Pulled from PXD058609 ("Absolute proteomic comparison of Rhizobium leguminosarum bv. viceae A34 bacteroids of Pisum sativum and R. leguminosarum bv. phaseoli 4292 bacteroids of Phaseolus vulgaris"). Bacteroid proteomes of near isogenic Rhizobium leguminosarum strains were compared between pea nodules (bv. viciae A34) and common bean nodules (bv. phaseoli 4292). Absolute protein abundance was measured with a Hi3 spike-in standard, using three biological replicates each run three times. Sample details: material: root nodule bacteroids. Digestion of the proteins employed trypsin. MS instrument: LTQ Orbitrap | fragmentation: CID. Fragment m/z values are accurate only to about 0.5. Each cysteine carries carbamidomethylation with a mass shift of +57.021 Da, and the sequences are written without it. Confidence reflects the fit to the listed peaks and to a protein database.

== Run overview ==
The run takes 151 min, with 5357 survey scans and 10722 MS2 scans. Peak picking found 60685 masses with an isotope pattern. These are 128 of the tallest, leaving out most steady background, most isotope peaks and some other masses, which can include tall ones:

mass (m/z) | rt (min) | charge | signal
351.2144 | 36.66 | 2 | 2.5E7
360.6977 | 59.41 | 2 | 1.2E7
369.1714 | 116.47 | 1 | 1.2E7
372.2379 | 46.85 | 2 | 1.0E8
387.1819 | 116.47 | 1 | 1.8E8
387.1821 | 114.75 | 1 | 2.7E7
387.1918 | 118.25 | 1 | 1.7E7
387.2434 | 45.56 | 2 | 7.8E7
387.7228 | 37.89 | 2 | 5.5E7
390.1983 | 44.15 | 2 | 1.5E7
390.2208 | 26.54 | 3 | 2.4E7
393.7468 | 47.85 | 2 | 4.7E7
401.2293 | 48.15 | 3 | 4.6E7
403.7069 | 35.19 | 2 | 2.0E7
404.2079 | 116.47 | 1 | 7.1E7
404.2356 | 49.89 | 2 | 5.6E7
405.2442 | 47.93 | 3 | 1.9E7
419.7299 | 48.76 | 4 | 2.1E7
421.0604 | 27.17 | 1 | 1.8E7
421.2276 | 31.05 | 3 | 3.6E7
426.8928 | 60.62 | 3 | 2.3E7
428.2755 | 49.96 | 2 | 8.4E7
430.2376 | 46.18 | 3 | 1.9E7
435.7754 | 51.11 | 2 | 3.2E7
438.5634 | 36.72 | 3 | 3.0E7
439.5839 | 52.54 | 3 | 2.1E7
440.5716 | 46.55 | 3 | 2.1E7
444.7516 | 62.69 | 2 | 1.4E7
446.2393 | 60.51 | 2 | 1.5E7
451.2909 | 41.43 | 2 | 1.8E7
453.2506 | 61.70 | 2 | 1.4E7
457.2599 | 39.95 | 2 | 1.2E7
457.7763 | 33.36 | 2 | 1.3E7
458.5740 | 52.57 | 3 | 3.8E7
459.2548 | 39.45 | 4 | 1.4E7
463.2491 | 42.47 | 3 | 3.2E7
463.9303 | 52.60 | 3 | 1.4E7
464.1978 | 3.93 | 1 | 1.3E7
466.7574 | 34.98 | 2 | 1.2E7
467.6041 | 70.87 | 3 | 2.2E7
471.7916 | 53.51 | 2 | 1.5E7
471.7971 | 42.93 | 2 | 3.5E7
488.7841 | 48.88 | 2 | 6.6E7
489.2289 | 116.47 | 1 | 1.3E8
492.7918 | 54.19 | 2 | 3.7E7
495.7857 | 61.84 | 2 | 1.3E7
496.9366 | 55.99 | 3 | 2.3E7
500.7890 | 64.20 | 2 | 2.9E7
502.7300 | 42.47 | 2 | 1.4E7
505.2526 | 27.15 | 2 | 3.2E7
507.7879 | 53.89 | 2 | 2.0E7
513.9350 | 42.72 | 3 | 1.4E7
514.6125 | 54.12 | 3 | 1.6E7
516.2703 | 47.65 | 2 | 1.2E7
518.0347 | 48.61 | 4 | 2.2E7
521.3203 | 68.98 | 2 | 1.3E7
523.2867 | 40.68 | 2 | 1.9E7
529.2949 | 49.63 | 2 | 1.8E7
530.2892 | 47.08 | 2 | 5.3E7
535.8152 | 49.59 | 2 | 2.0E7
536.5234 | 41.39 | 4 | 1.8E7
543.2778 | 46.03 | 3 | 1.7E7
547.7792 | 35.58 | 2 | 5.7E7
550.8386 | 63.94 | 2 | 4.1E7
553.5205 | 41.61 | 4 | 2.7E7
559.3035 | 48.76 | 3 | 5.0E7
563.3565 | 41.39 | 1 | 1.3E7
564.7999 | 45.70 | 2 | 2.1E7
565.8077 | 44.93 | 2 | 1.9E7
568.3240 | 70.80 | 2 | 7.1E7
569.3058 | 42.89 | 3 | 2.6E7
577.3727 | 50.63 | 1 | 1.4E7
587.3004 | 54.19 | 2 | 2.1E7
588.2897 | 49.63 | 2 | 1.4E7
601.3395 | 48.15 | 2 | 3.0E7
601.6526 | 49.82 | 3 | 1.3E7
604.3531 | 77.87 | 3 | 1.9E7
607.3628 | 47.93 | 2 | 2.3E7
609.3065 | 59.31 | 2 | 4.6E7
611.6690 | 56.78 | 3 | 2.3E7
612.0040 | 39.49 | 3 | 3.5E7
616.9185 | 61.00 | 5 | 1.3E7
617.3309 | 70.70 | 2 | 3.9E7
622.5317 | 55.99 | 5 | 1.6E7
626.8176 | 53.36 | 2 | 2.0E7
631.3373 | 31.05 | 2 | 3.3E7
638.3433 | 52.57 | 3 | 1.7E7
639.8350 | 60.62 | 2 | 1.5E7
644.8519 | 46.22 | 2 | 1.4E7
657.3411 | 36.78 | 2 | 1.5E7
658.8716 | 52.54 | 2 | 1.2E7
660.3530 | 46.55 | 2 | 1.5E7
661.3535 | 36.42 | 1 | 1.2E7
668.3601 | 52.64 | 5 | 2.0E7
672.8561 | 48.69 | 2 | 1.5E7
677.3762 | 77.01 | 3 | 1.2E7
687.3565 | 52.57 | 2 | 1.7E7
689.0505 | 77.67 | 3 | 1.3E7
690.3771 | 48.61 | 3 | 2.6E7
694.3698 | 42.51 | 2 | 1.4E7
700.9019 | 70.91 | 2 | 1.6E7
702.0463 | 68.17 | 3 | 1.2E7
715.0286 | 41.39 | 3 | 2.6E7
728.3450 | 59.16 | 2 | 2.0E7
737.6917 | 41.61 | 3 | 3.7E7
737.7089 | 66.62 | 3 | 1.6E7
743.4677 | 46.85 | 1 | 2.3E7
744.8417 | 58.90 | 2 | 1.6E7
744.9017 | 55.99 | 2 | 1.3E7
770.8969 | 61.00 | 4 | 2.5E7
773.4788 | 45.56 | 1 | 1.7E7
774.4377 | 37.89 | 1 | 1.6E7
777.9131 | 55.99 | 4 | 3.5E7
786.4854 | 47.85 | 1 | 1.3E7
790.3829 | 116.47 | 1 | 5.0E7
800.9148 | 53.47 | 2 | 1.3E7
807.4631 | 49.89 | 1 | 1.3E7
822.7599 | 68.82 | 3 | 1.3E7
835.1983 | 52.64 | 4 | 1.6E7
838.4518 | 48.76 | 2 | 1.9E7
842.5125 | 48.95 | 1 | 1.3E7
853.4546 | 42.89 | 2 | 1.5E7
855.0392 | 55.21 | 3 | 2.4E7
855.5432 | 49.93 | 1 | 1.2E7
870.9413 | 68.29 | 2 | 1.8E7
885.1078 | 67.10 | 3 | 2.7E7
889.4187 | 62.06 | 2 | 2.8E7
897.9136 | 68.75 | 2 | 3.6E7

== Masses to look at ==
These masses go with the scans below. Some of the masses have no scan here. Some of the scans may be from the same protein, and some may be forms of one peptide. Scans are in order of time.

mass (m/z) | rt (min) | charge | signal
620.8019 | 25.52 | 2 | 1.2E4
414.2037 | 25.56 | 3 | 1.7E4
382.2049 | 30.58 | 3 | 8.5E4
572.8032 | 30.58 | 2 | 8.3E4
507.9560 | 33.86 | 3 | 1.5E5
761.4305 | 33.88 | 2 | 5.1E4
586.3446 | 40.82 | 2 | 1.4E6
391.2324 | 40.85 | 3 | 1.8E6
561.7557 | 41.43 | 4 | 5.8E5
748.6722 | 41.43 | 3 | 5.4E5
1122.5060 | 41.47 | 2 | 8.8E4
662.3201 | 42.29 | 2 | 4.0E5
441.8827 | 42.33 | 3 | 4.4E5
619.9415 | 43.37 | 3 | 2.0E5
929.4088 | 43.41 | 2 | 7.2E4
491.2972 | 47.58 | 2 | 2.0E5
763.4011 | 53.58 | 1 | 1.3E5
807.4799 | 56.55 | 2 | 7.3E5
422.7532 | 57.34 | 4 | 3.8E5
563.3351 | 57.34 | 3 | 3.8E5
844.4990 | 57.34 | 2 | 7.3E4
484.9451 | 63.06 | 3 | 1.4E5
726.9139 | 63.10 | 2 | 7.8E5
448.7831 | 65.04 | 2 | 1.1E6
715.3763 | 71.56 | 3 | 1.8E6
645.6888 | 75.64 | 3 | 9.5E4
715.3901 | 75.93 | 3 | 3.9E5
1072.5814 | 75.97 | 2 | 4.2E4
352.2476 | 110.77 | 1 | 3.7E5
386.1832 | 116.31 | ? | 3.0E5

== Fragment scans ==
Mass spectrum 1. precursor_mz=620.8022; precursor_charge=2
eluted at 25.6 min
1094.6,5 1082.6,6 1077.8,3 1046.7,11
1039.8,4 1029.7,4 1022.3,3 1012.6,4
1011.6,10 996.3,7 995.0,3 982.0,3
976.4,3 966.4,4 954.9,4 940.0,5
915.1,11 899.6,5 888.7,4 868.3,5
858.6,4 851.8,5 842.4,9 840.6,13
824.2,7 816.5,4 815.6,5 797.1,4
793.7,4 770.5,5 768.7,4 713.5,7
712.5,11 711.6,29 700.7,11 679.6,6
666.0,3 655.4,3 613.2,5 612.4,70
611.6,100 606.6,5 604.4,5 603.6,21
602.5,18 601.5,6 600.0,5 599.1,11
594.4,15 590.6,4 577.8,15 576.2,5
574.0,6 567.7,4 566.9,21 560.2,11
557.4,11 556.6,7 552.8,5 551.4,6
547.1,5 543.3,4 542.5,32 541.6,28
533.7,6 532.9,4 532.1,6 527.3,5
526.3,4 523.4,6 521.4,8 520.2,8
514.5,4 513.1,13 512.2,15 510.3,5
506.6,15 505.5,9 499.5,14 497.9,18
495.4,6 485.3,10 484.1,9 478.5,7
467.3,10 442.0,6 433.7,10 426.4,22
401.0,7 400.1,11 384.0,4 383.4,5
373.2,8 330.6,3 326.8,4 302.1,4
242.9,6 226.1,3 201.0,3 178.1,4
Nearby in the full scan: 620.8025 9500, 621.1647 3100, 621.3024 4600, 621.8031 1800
Fragment matches:
426.4 y4+
711.6 y7+ +VAD
840.6 y8+ +E
1011.6 y10+ +GN
506.6 y10++
815.6 b9+
1094.6 b12+ +AHA
523.4 y5-H2O+
594.4 y6-H2O+
383.4 b5-H2O+
601.5 a7+
611.6 parent-H2O++
712.5 y7+ 13C
1012.6 y10+ 13C
Suggested sequence: SAAGNEVADAHAK
Assignment confidence: firm, 99%

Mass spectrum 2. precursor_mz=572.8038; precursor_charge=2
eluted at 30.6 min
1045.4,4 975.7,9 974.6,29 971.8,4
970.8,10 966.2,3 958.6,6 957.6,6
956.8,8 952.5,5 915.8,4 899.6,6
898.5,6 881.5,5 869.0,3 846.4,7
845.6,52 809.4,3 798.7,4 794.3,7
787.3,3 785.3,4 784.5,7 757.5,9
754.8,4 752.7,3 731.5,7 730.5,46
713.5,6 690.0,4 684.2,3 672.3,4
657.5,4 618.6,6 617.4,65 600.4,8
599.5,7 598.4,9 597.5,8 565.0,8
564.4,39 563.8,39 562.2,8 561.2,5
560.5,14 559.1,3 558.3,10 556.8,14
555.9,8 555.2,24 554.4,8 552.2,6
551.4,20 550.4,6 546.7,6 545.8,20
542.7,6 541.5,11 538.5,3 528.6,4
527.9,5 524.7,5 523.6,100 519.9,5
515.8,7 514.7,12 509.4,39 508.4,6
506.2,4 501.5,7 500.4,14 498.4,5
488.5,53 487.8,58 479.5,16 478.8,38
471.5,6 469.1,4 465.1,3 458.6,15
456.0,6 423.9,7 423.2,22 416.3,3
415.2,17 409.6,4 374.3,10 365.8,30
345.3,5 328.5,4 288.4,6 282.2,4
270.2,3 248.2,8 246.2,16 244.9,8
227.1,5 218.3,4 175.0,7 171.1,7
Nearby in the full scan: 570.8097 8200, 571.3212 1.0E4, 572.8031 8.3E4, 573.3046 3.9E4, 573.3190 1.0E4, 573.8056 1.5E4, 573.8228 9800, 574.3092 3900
Fragment matches:
246.2 y2+ +AR
374.3 y3+ +K
488.5 y4+ +N
617.4 y5+ +E
730.5 y6+ +I
365.8 y6++
845.6 y7+ +D
974.6 y8+ +E
487.8 y8++
523.6 y9++ +A
171.1 b2+ +VA
415.2 b4+ +ED
899.6 b8+
600.4 y5-NH3+
713.5 y6-NH3+
282.2 b3-H2O+
881.5 b8-H2O+
952.5 b9-H2O+
500.4 a5+
563.8 parent-H2O++
416.3 b4+ 13C
618.6 y5+ 13C
731.5 y6+ 13C
846.4 y7+ 13C
975.7 y8+ 13C
Suggested sequence: VAEDIENKAR
Assignment confidence: firm, 99%

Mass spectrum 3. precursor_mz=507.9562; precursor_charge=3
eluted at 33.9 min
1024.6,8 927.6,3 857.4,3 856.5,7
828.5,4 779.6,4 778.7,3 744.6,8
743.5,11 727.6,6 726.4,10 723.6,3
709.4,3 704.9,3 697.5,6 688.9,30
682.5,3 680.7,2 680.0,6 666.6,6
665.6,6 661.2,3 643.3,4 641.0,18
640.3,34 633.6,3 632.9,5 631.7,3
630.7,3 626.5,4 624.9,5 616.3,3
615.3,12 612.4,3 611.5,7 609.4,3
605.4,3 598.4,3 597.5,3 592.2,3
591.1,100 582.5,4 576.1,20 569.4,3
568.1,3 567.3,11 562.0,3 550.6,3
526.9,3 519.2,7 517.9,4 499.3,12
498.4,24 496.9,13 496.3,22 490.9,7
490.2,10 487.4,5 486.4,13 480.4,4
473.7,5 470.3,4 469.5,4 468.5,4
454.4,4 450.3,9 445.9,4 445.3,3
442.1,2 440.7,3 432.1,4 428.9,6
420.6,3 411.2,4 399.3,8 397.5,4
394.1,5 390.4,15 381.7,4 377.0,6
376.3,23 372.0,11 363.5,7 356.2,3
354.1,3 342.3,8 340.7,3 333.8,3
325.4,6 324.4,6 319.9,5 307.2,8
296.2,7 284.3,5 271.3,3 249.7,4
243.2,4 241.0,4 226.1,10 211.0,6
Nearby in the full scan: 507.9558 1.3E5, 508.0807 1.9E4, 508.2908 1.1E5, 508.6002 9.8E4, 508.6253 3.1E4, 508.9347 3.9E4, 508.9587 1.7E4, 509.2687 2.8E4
Fragment matches:
486.4 y4+
615.3 y5+ +E
743.5 y6+ +Q
856.5 y7+ +L
927.6 y8+ +A
1024.6 y9+ +P
271.3 b2+ +RN
399.3 b3+ +K
498.4 b4+ +V
779.6 b7+ +PAL
390.4 b7++
576.1 b10++ +QEN
688.9 b12++ +PQ
726.4 y6-NH3+
487.4 y4+ 13C
616.3 y5+ 13C
727.6 y6-NH3+ 13C
857.4 y7+ 13C
Suggested sequence: RNKVPALQENPQK
Assignment confidence: firm, 99%

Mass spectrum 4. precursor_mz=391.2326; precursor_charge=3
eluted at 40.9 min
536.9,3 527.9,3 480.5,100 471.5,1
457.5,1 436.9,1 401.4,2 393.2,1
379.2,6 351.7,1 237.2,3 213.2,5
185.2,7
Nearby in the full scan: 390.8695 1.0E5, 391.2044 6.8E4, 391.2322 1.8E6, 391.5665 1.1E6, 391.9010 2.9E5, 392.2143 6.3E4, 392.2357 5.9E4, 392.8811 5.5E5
Fragment matches:
237.2 y4++
480.5 y10++
536.9 y11++ +I
213.2 b2+ +VI
527.9 y11-H2O++
185.2 a2+
Suggested sequence: VISAVGGDIRGK
Assignment confidence: firm, 99%

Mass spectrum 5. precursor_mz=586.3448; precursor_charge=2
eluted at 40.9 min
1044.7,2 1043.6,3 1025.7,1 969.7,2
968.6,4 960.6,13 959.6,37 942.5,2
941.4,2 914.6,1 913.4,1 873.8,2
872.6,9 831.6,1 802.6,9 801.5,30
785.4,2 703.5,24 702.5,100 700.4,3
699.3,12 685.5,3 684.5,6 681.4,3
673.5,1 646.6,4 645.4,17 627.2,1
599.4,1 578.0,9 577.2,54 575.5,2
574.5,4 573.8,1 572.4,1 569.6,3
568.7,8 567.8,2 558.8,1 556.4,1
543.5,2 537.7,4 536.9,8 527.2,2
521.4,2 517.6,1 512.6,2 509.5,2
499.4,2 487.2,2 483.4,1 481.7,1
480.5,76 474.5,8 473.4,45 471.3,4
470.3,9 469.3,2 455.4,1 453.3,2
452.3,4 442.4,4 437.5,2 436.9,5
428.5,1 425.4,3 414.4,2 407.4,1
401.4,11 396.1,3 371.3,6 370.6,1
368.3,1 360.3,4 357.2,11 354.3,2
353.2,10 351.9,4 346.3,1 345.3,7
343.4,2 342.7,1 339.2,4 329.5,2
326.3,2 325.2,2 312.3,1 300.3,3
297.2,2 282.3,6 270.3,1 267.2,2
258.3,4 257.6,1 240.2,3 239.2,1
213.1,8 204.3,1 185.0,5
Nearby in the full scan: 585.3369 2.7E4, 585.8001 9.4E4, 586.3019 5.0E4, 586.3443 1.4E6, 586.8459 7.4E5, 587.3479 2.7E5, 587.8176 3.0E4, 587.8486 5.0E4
The same neutral mass as scan 4, at another charge and at about the same time. The peaks in common include scan 4's b2+, y10++ and y11++.
Fragment matches:
360.3 y3+ +RGK
473.4 y4+ +I
645.4 y6+ +GD
702.5 y7+ +G
351.9 y7++
801.5 y8+ +V
401.4 y8++
872.6 y9+ +A
436.9 y9++
959.6 y10+ +S
480.5 y10++
536.9 y11++ +I
213.1 b2+ +VI
300.3 b3+ +S
371.3 b4+ +A
470.3 b5+ +V
699.3 b8+ +GGD
968.6 b10+ +IR
684.5 y7-H2O+
282.3 b3-H2O+
353.2 b4-H2O+
452.3 b5-H2O+
681.4 b8-H2O+
442.4 a5+
499.4 a6+
577.2 parent-H2O++
453.3 b5-H2O+ 13C
474.5 y4+ 13C
646.6 y6+ 13C
700.4 b8+ 13C
703.5 y7+ 13C
802.6 y8+ 13C
873.8 y9+ 13C
960.6 y10+ 13C
969.7 b10+ 13C
Suggested sequence: VISAVGGDIRGK
Assignment confidence: firm, 99%

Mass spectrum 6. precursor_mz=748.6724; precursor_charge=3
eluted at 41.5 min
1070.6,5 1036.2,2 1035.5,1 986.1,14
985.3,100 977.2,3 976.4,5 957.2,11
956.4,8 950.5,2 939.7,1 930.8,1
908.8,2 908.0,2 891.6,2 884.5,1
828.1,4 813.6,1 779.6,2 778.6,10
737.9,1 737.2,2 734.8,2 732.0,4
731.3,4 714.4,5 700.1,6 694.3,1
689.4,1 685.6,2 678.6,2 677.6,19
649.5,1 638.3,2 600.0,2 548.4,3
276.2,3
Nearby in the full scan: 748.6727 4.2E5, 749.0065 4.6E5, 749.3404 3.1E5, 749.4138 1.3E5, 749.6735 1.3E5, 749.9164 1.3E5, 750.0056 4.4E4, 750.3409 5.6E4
Fragment matches:
677.6 y11++
778.6 y13++ +SD
828.1 y14++ +V
956.4 y16++ +PC
638.3 y16+++
985.3 y17++ +G
276.2 b2+ +FK
891.6 b8+
Suggested sequence: FKGPCVSDTNCASVCRTER
Assignment confidence: good, 90%

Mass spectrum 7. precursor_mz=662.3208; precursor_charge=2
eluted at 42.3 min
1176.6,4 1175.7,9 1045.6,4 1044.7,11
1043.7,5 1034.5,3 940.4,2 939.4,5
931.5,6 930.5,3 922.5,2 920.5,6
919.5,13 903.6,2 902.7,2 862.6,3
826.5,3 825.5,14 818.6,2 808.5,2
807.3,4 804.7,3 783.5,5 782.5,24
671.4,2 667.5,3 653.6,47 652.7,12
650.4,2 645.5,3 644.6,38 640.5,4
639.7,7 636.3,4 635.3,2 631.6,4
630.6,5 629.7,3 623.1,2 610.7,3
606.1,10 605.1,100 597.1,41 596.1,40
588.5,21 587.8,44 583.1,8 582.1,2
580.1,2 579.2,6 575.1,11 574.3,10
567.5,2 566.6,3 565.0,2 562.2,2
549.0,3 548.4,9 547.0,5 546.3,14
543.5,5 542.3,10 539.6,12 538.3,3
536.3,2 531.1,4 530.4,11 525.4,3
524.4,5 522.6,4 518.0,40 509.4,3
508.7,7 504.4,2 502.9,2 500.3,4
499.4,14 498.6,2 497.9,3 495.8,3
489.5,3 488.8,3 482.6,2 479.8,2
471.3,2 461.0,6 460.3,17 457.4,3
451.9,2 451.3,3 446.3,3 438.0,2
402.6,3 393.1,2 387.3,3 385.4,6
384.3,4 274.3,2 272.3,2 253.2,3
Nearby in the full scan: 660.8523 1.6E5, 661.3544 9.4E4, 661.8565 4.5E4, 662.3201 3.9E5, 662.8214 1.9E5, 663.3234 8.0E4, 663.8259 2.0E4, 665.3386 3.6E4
Fragment matches:
542.3 y5+
825.5 y8+ +PGE
939.4 y9+ +N
548.4 y10++ +R
605.1 y11++ +L
385.4 b3+ +DLR
499.4 b4+ +N
782.5 b7+ +PGE
919.5 b8+ +H
460.3 b8++
1034.5 b9+ +D
518.0 b9++
546.3 b10++ +G
597.1 b11++ +T
387.3 y4-H2O+
524.4 y5-H2O+
922.5 y9-NH3+
635.3 b6-H2O+
636.3 b6-NH3+
1175.7 b11-NH3+
471.3 a4+
596.1 b5+ or y11-H2O++
653.6 parent-H2O++
500.3 b4+ 13C
543.5 y5+ 13C
783.5 b7+ 13C
826.5 y8+ 13C
920.5 b8+ 13C
940.4 y9+ 13C
1176.6 b11-NH3+ 13C
Suggested sequence: DLRNPGEHDGTI
Assignment confidence: firm, 99%

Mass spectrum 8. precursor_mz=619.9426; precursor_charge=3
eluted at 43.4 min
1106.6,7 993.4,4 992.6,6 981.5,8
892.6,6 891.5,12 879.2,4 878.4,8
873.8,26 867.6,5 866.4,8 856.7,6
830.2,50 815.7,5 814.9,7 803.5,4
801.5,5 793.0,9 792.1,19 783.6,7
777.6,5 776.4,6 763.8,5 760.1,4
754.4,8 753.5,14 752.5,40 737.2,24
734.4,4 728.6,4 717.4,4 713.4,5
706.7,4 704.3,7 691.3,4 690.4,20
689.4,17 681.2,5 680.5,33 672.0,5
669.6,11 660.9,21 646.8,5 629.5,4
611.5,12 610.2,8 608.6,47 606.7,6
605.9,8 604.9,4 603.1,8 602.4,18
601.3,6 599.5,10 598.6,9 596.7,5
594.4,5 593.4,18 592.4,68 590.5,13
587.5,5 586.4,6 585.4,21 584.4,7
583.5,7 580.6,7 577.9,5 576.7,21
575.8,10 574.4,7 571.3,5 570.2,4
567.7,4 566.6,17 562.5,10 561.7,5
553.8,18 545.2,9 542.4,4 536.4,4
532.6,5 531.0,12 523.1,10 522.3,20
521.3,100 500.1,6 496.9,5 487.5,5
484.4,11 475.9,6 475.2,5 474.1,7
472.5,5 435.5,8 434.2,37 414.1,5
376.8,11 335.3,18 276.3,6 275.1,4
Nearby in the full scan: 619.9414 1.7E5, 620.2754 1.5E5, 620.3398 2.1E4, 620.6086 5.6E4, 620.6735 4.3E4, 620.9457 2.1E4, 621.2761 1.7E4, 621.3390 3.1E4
Compared with scan 6, this peptide measures about 386.19 Da lighter. Recurring here: that scan's b2+ and b8+. Shifted by that mass, divided by the ion's charge: scan 6's y11++ to 484.4 (y8++ here), y13++ to 585.4 (y10++ here), y17++ to 792.1 (y14++ here).
Fragment matches:
335.3 y2+ +CR
434.2 y3+ +V
521.3 y4+ +S
592.4 y5+ +A
752.5 y6+ +C
376.8 y6++
866.4 y7+ +N
484.4 y8++ +T
585.4 y10++ +SD
792.1 y14++
276.3 b2+ +FK
590.5 b5+ +GPC
689.4 b6+ +V
776.4 b7+ +S
891.5 b8+ +D
1106.6 b10+ +TN
553.8 b10++
669.6 b12++ +CA
734.4 y6-H2O+
522.3 y4+ 13C
593.4 y5+ 13C
753.5 y6+ 13C
892.6 b8+ 13C
Suggested sequence: FKGPCVSDTNCASVCR
Assignment confidence: firm, 99%

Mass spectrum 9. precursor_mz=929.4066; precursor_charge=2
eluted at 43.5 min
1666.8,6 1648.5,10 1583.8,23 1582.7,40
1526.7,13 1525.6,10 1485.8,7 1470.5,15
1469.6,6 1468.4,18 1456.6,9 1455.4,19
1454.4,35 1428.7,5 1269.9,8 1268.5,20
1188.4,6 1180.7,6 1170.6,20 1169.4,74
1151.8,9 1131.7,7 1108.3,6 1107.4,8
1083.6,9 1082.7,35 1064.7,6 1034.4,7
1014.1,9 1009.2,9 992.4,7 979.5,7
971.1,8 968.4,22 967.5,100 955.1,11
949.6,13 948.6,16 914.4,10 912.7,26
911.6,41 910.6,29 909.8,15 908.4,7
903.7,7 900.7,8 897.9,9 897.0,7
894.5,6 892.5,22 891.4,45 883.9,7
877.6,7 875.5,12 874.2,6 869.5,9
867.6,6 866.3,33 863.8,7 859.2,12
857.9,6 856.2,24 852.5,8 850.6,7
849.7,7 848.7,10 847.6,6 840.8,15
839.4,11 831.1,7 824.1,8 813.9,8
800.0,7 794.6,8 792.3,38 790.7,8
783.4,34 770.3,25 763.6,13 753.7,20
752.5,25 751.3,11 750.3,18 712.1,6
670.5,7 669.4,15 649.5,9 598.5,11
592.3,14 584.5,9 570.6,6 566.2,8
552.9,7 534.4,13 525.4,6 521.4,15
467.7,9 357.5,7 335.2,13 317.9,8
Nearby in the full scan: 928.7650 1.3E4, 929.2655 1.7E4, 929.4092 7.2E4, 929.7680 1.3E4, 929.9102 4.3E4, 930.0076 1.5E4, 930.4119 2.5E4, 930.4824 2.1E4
The same neutral mass as scan 8, at another charge and at about the same time. Shared peaks include scan 8's b8+, b12++, y2+, y4+, y5+, y6+, y7+ and y14++.
Fragment matches:
335.2 y2+ +CR
521.4 y4+ +SV
592.3 y5+ +A
752.5 y6+ +C
866.3 y7+ +N
967.5 y8+ +T
1082.7 y9+ +D
1169.4 y10+ +S
1268.5 y11+ +V
1428.7 y12+ +C
1525.6 y13+ +P
763.6 y13++
1582.7 y14+ +G
792.3 y14++
891.4 b8+
992.4 b9+ +T
669.4 b12++ +NCA
1666.8 b15-NH3+
892.5 b8+ 13C
968.4 y8+ 13C
1083.6 y9+ 13C
1170.6 y10+ 13C
1583.8 y14+ 13C
Suggested sequence: FKGPCVSDTNCASVCR
Assignment confidence: firm, 99%

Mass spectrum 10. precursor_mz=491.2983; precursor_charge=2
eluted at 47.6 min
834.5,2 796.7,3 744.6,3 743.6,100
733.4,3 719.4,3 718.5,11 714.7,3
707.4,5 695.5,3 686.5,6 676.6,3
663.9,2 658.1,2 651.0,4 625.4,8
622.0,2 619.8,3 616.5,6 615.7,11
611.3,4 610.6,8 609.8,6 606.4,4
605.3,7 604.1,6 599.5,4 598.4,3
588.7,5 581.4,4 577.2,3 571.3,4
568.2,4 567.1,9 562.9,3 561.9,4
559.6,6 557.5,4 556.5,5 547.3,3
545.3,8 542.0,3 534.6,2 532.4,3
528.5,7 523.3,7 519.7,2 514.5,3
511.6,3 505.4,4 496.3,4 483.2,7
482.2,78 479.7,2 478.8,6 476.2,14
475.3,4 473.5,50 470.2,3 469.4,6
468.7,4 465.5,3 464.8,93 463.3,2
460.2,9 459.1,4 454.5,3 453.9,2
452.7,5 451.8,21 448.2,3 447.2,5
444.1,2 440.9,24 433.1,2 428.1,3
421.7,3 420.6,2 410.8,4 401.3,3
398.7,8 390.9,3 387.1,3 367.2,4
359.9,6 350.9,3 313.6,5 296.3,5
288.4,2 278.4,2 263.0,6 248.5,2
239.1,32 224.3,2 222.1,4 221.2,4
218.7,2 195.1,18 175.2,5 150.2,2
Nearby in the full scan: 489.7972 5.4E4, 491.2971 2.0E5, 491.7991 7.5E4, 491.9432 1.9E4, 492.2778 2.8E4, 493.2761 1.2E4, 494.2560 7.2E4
Fragment matches:
175.2 y1+ +R
288.4 y2+ +I
401.3 y3+ +L
514.5 y4+ +L
615.7 y5+ +T
743.6 y7+ +GA
440.9 y8++ +H
239.1 b2+ +TH
296.3 b3+ +G
367.2 b4+ +A
581.4 b6+ +TL
221.2 b2-H2O+
482.2 parent-H2O++
744.6 y7+ 13C
Suggested sequence: THGATLLIR
Assignment confidence: firm, 99%

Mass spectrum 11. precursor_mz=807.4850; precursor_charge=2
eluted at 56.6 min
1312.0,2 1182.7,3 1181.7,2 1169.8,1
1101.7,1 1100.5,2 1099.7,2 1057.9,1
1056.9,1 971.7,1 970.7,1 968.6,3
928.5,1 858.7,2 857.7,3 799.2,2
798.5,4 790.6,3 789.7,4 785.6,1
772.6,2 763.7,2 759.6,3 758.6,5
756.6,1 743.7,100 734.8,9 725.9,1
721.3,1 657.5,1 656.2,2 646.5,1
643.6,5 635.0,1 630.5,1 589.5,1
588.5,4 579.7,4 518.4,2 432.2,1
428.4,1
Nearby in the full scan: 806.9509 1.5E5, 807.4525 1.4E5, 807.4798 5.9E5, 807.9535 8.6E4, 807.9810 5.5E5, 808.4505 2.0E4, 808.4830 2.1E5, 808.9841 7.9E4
Fragment matches: -
Suggested sequence: unassigned

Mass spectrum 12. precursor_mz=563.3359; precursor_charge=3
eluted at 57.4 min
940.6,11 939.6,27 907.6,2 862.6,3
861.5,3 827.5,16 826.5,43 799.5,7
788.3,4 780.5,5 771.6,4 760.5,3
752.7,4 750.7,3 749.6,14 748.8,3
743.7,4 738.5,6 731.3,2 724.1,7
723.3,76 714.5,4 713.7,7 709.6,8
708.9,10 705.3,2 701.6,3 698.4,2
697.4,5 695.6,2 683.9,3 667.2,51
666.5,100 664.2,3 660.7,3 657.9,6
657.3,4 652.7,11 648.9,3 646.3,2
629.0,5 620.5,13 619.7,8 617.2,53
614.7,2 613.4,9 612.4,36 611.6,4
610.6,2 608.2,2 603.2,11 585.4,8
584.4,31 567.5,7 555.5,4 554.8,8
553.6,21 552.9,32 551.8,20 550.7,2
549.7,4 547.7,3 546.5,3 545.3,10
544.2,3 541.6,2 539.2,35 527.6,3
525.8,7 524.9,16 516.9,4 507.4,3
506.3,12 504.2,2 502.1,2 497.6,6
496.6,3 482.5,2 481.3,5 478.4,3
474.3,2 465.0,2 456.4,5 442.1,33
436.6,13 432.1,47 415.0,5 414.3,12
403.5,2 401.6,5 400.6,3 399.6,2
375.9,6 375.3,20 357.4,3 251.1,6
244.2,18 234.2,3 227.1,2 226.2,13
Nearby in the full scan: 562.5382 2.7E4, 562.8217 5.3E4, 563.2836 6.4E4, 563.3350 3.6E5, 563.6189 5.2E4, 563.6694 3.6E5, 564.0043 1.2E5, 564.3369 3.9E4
Fragment matches:
244.2 y2+ +PK
456.4 y4+ +VI
612.4 y6+ +GV
749.6 y7+ +H
375.3 y7++
862.6 y8+ +L
432.1 y8++
552.9 y10++ +IE
584.4 b5+
697.4 b6+ +I
826.5 b7+ +E
939.6 b8+ +L
539.2 b9++ +H
617.2 b11++ +GV
666.5 b12++ +V
723.3 b13++ +I
226.2 y2-H2O+
585.4 b5+ 13C
613.4 y6+ 13C
698.4 b6+ 13C
750.7 y7+ 13C
827.5 b7+ 13C
940.6 b8+ 13C
Suggested sequence: IAQRDIELHGVVIPK
Assignment confidence: firm, 99%

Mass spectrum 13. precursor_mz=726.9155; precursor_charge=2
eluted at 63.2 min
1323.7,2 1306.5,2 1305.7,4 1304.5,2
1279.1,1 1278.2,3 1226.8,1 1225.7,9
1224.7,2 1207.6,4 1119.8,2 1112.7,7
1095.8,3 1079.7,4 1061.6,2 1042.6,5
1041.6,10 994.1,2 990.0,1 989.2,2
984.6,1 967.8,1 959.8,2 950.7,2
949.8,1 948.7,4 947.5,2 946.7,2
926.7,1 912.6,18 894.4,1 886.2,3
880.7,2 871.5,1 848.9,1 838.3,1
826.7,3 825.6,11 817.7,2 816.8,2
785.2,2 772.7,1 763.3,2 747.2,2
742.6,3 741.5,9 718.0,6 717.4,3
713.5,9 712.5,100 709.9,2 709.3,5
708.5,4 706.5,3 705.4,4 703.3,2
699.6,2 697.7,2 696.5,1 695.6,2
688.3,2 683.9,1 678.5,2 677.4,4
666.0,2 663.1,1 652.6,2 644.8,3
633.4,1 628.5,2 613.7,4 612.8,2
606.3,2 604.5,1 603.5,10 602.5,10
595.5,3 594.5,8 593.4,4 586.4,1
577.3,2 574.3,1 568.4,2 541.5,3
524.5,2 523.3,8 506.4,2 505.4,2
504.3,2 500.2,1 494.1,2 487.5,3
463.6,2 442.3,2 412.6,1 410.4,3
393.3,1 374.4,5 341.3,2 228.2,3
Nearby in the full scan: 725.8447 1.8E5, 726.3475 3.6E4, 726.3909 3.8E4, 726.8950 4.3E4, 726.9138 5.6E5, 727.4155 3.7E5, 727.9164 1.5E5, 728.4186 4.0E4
Fragment matches:
374.4 y3+ +QAR
487.5 y4+ +I
712.5 y6+ +PQ
825.6 y7+ +L
912.6 y8+ +S
1041.6 y9+ +E
1112.7 y10+ +A
1225.7 y11+ +L
541.5 b5+
628.5 b6+ +S
741.5 b7+ +L
1079.7 b10+ +PQI
1095.8 y10-NH3+
523.3 b5-H2O+
948.7 b9-H2O+
718.0 parent-H2O++
713.5 y6+ 13C
742.6 b7+ 13C
826.7 y7+ 13C
949.8 b9-H2O+ 13C
1042.6 y9+ 13C
1226.8 y11+ 13C
Suggested sequence: VQLAESLPQIQAR
Assignment confidence: firm, 99%

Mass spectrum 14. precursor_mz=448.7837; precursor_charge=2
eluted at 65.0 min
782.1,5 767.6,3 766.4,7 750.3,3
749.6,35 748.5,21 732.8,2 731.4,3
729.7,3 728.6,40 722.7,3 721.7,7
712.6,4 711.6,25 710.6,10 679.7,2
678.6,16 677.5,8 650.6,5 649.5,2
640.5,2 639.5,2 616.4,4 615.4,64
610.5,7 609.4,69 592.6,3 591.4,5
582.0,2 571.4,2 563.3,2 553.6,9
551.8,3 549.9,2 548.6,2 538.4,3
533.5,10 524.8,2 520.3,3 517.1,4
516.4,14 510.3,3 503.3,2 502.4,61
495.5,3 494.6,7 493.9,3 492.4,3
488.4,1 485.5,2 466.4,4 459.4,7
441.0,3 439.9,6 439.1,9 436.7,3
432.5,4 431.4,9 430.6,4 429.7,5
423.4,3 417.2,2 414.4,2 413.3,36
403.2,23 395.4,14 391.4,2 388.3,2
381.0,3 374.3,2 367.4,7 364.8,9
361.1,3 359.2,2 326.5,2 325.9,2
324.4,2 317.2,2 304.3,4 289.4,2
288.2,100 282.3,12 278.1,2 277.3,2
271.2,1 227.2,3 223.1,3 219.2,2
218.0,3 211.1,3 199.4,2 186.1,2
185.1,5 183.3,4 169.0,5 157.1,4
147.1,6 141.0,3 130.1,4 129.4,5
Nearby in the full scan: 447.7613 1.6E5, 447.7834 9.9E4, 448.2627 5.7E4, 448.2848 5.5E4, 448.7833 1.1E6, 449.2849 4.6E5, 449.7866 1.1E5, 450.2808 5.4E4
Fragment matches:
288.2 y2+ +LR
403.2 y3+ +D
502.4 y4+ +V
615.4 y5+ +L
728.6 y6+ +I
364.8 y6++
413.3 y7++ +P
282.3 b3+ +API
395.4 b4+ +L
609.4 b6+ +VD
710.6 y6-H2O+
711.6 y6-NH3+
503.3 y4+ 13C
610.5 b6+ 13C
616.4 y5+ 13C
712.6 y6-NH3+ 13C
729.7 y6+ 13C
Suggested sequence: APILVDLR
Assignment confidence: firm, 99%

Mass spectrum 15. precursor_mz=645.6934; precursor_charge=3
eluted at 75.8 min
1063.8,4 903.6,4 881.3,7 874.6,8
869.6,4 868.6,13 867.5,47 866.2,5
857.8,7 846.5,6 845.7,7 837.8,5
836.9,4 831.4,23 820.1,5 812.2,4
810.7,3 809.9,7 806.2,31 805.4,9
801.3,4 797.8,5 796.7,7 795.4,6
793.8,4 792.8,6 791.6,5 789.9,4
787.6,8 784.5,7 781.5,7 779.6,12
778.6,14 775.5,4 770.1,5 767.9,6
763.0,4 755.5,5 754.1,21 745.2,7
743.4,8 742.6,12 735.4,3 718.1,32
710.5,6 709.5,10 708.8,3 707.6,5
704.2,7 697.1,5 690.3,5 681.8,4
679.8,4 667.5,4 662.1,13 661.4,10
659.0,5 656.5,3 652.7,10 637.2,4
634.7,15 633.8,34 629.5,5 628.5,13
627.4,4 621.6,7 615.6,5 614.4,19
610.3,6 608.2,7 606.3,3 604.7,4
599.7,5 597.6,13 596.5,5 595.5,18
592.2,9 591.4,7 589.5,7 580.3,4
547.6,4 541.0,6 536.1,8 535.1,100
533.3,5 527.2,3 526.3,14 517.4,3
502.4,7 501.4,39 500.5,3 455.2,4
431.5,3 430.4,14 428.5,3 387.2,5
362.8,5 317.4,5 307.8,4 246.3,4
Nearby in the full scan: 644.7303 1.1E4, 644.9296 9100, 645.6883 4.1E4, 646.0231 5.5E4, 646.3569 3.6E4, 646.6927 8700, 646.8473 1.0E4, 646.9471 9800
Fragment matches:
246.3 y2+ +AR
317.4 y3+ +A
430.4 y4+ +L
501.4 y5+ +A
614.4 y6+ +L
742.6 y7+ +Q
535.1 y10++ +PND
867.5 b8+
597.6 b11++ +PND
661.4 b12++ +Q
718.1 b13++ +L
652.7 b12-H2O++
431.5 y4+ 13C
502.4 y5+ 13C
615.6 y6+ 13C
743.4 y7+ 13C
868.6 b8+ 13C
Suggested sequence: IGLDHFALPNDQLALAAR
Assignment confidence: good, 90%

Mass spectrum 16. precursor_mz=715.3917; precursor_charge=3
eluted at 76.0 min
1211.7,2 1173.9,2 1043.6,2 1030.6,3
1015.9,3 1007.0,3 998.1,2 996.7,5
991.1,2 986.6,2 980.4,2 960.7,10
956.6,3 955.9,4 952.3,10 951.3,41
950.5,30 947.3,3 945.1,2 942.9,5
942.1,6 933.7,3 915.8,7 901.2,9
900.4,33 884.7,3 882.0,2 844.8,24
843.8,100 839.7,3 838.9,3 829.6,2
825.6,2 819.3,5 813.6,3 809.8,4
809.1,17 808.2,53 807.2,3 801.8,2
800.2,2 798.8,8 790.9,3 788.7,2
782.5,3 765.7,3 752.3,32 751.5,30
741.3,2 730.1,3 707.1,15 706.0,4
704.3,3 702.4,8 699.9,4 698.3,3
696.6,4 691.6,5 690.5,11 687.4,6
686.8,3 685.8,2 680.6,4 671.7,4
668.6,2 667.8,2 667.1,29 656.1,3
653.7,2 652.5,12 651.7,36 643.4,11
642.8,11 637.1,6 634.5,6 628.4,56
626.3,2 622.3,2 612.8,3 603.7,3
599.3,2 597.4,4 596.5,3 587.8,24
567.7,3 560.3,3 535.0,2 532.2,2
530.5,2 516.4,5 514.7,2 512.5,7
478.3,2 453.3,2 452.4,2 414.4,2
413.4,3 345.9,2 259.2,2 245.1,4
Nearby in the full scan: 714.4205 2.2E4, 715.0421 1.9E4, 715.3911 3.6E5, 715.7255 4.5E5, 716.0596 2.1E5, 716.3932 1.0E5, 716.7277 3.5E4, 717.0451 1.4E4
Fragment matches:
690.5 y6+
587.8 y10++
651.7 y11++ +Q
751.5 y13++ +AE
808.2 y14++ +L
843.8 y15++ +A
900.4 y16++ +L
950.5 y17++ +T
245.1 b2+ +FP
643.4 b6+
707.1 y12-H2O++
642.8 y11-H2O++ or y11-NH3++
691.6 y6+ 13C
Suggested sequence: FPTLALAEQPTREPSAFLR
Assignment confidence: good, 90%

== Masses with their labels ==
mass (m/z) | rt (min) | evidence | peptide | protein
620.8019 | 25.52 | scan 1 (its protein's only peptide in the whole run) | SAAGNEVADAHAK | beta-N-acetylhexosaminidase (A0A7M3DLZ4) (rests on one peptide)
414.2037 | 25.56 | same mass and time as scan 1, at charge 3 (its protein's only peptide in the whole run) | SAAGNEVADAHAK | beta-N-acetylhexosaminidase (A0A7M3DLZ4) (rests on one peptide)
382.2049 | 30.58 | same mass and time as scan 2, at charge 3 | VAEDIENKAR | nusG
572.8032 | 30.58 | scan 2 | VAEDIENKAR | nusG
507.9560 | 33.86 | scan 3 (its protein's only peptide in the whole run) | RNKVPALQENPQK | rpsL (rests on one peptide)
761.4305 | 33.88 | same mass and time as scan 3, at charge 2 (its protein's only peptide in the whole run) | RNKVPALQENPQK | rpsL (rests on one peptide)
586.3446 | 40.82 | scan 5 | VISAVGGDIRGK | UDP-glucose 6-dehydrogenase (A0A154IF41)
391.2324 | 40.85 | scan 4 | VISAVGGDIRGK | UDP-glucose 6-dehydrogenase (A0A154IF41)
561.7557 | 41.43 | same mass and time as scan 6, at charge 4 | FKGPCVSDTNCASVCRTER | Defensin D2 (F8QXQ0)
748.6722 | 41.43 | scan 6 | FKGPCVSDTNCASVCRTER | Defensin D2 (F8QXQ0)
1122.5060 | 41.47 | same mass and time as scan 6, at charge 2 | FKGPCVSDTNCASVCRTER | Defensin D2 (F8QXQ0)
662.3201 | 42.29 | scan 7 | DLRNPGEHDGTI | Cytochrome P450/ferredoxin (A0A7X0DW87)
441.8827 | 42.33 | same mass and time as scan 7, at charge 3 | DLRNPGEHDGTI | Cytochrome P450/ferredoxin (A0A7X0DW87)
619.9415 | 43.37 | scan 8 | FKGPCVSDTNCASVCR | Defensin D2 (F8QXQ0)
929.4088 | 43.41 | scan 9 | FKGPCVSDTNCASVCR | Defensin D2 (F8QXQ0)
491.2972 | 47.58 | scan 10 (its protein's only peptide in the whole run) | THGATLLIR | coaD (rests on one peptide)
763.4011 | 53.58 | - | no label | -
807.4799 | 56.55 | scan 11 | no label | -
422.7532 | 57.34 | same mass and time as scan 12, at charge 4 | IAQRDIELHGVVIPK | Cytochrome P450/ferredoxin (A0A7X0DW87)
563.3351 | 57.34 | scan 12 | IAQRDIELHGVVIPK | Cytochrome P450/ferredoxin (A0A7X0DW87)
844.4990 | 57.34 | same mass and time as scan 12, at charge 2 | IAQRDIELHGVVIPK | Cytochrome P450/ferredoxin (A0A7X0DW87)
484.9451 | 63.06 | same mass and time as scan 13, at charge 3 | VQLAESLPQIQAR | Cytochrome P450/ferredoxin (A0A7X0DW87)
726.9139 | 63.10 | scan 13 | VQLAESLPQIQAR | Cytochrome P450/ferredoxin (A0A7X0DW87)
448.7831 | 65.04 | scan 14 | APILVDLR | UDP-glucose 6-dehydrogenase (A0A154IF41)
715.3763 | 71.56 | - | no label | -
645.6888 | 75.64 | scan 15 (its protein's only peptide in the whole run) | IGLDHFALPNDQLALAAR | Coproporphyrinogen-III oxidase (A0A7W9ZZQ0) (rests on one peptide)
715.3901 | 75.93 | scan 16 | FPTLALAEQPTREPSAFLR | Cytochrome P450/ferredoxin (A0A7X0DW87)
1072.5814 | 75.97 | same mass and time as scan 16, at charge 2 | FPTLALAEQPTREPSAFLR | Cytochrome P450/ferredoxin (A0A7X0DW87)
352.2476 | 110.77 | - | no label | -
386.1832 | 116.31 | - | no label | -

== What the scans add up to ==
- Scans 4, 5 and 14: 2 peptides of UDP-glucose 6-dehydrogenase (A4A59_25965, A0A154IF41). These scans cover residues 303-314 and 406-413 of its 442 residues.
- Scans 6, 8 and 9: 2 peptides of Defensin D2 (PHAVU_003G282500g, F8QXQ0, Phaseolus vulgaris). These scans cover residues 41-59 of its 78 residues.
- Scans 7, 12, 13 and 16: 4 peptides of Cytochrome P450/ferredoxin (GGE66_006430, A0A7X0DW87). These scans cover residues 309-323, 384-415 and 522-533 of its 533 residues.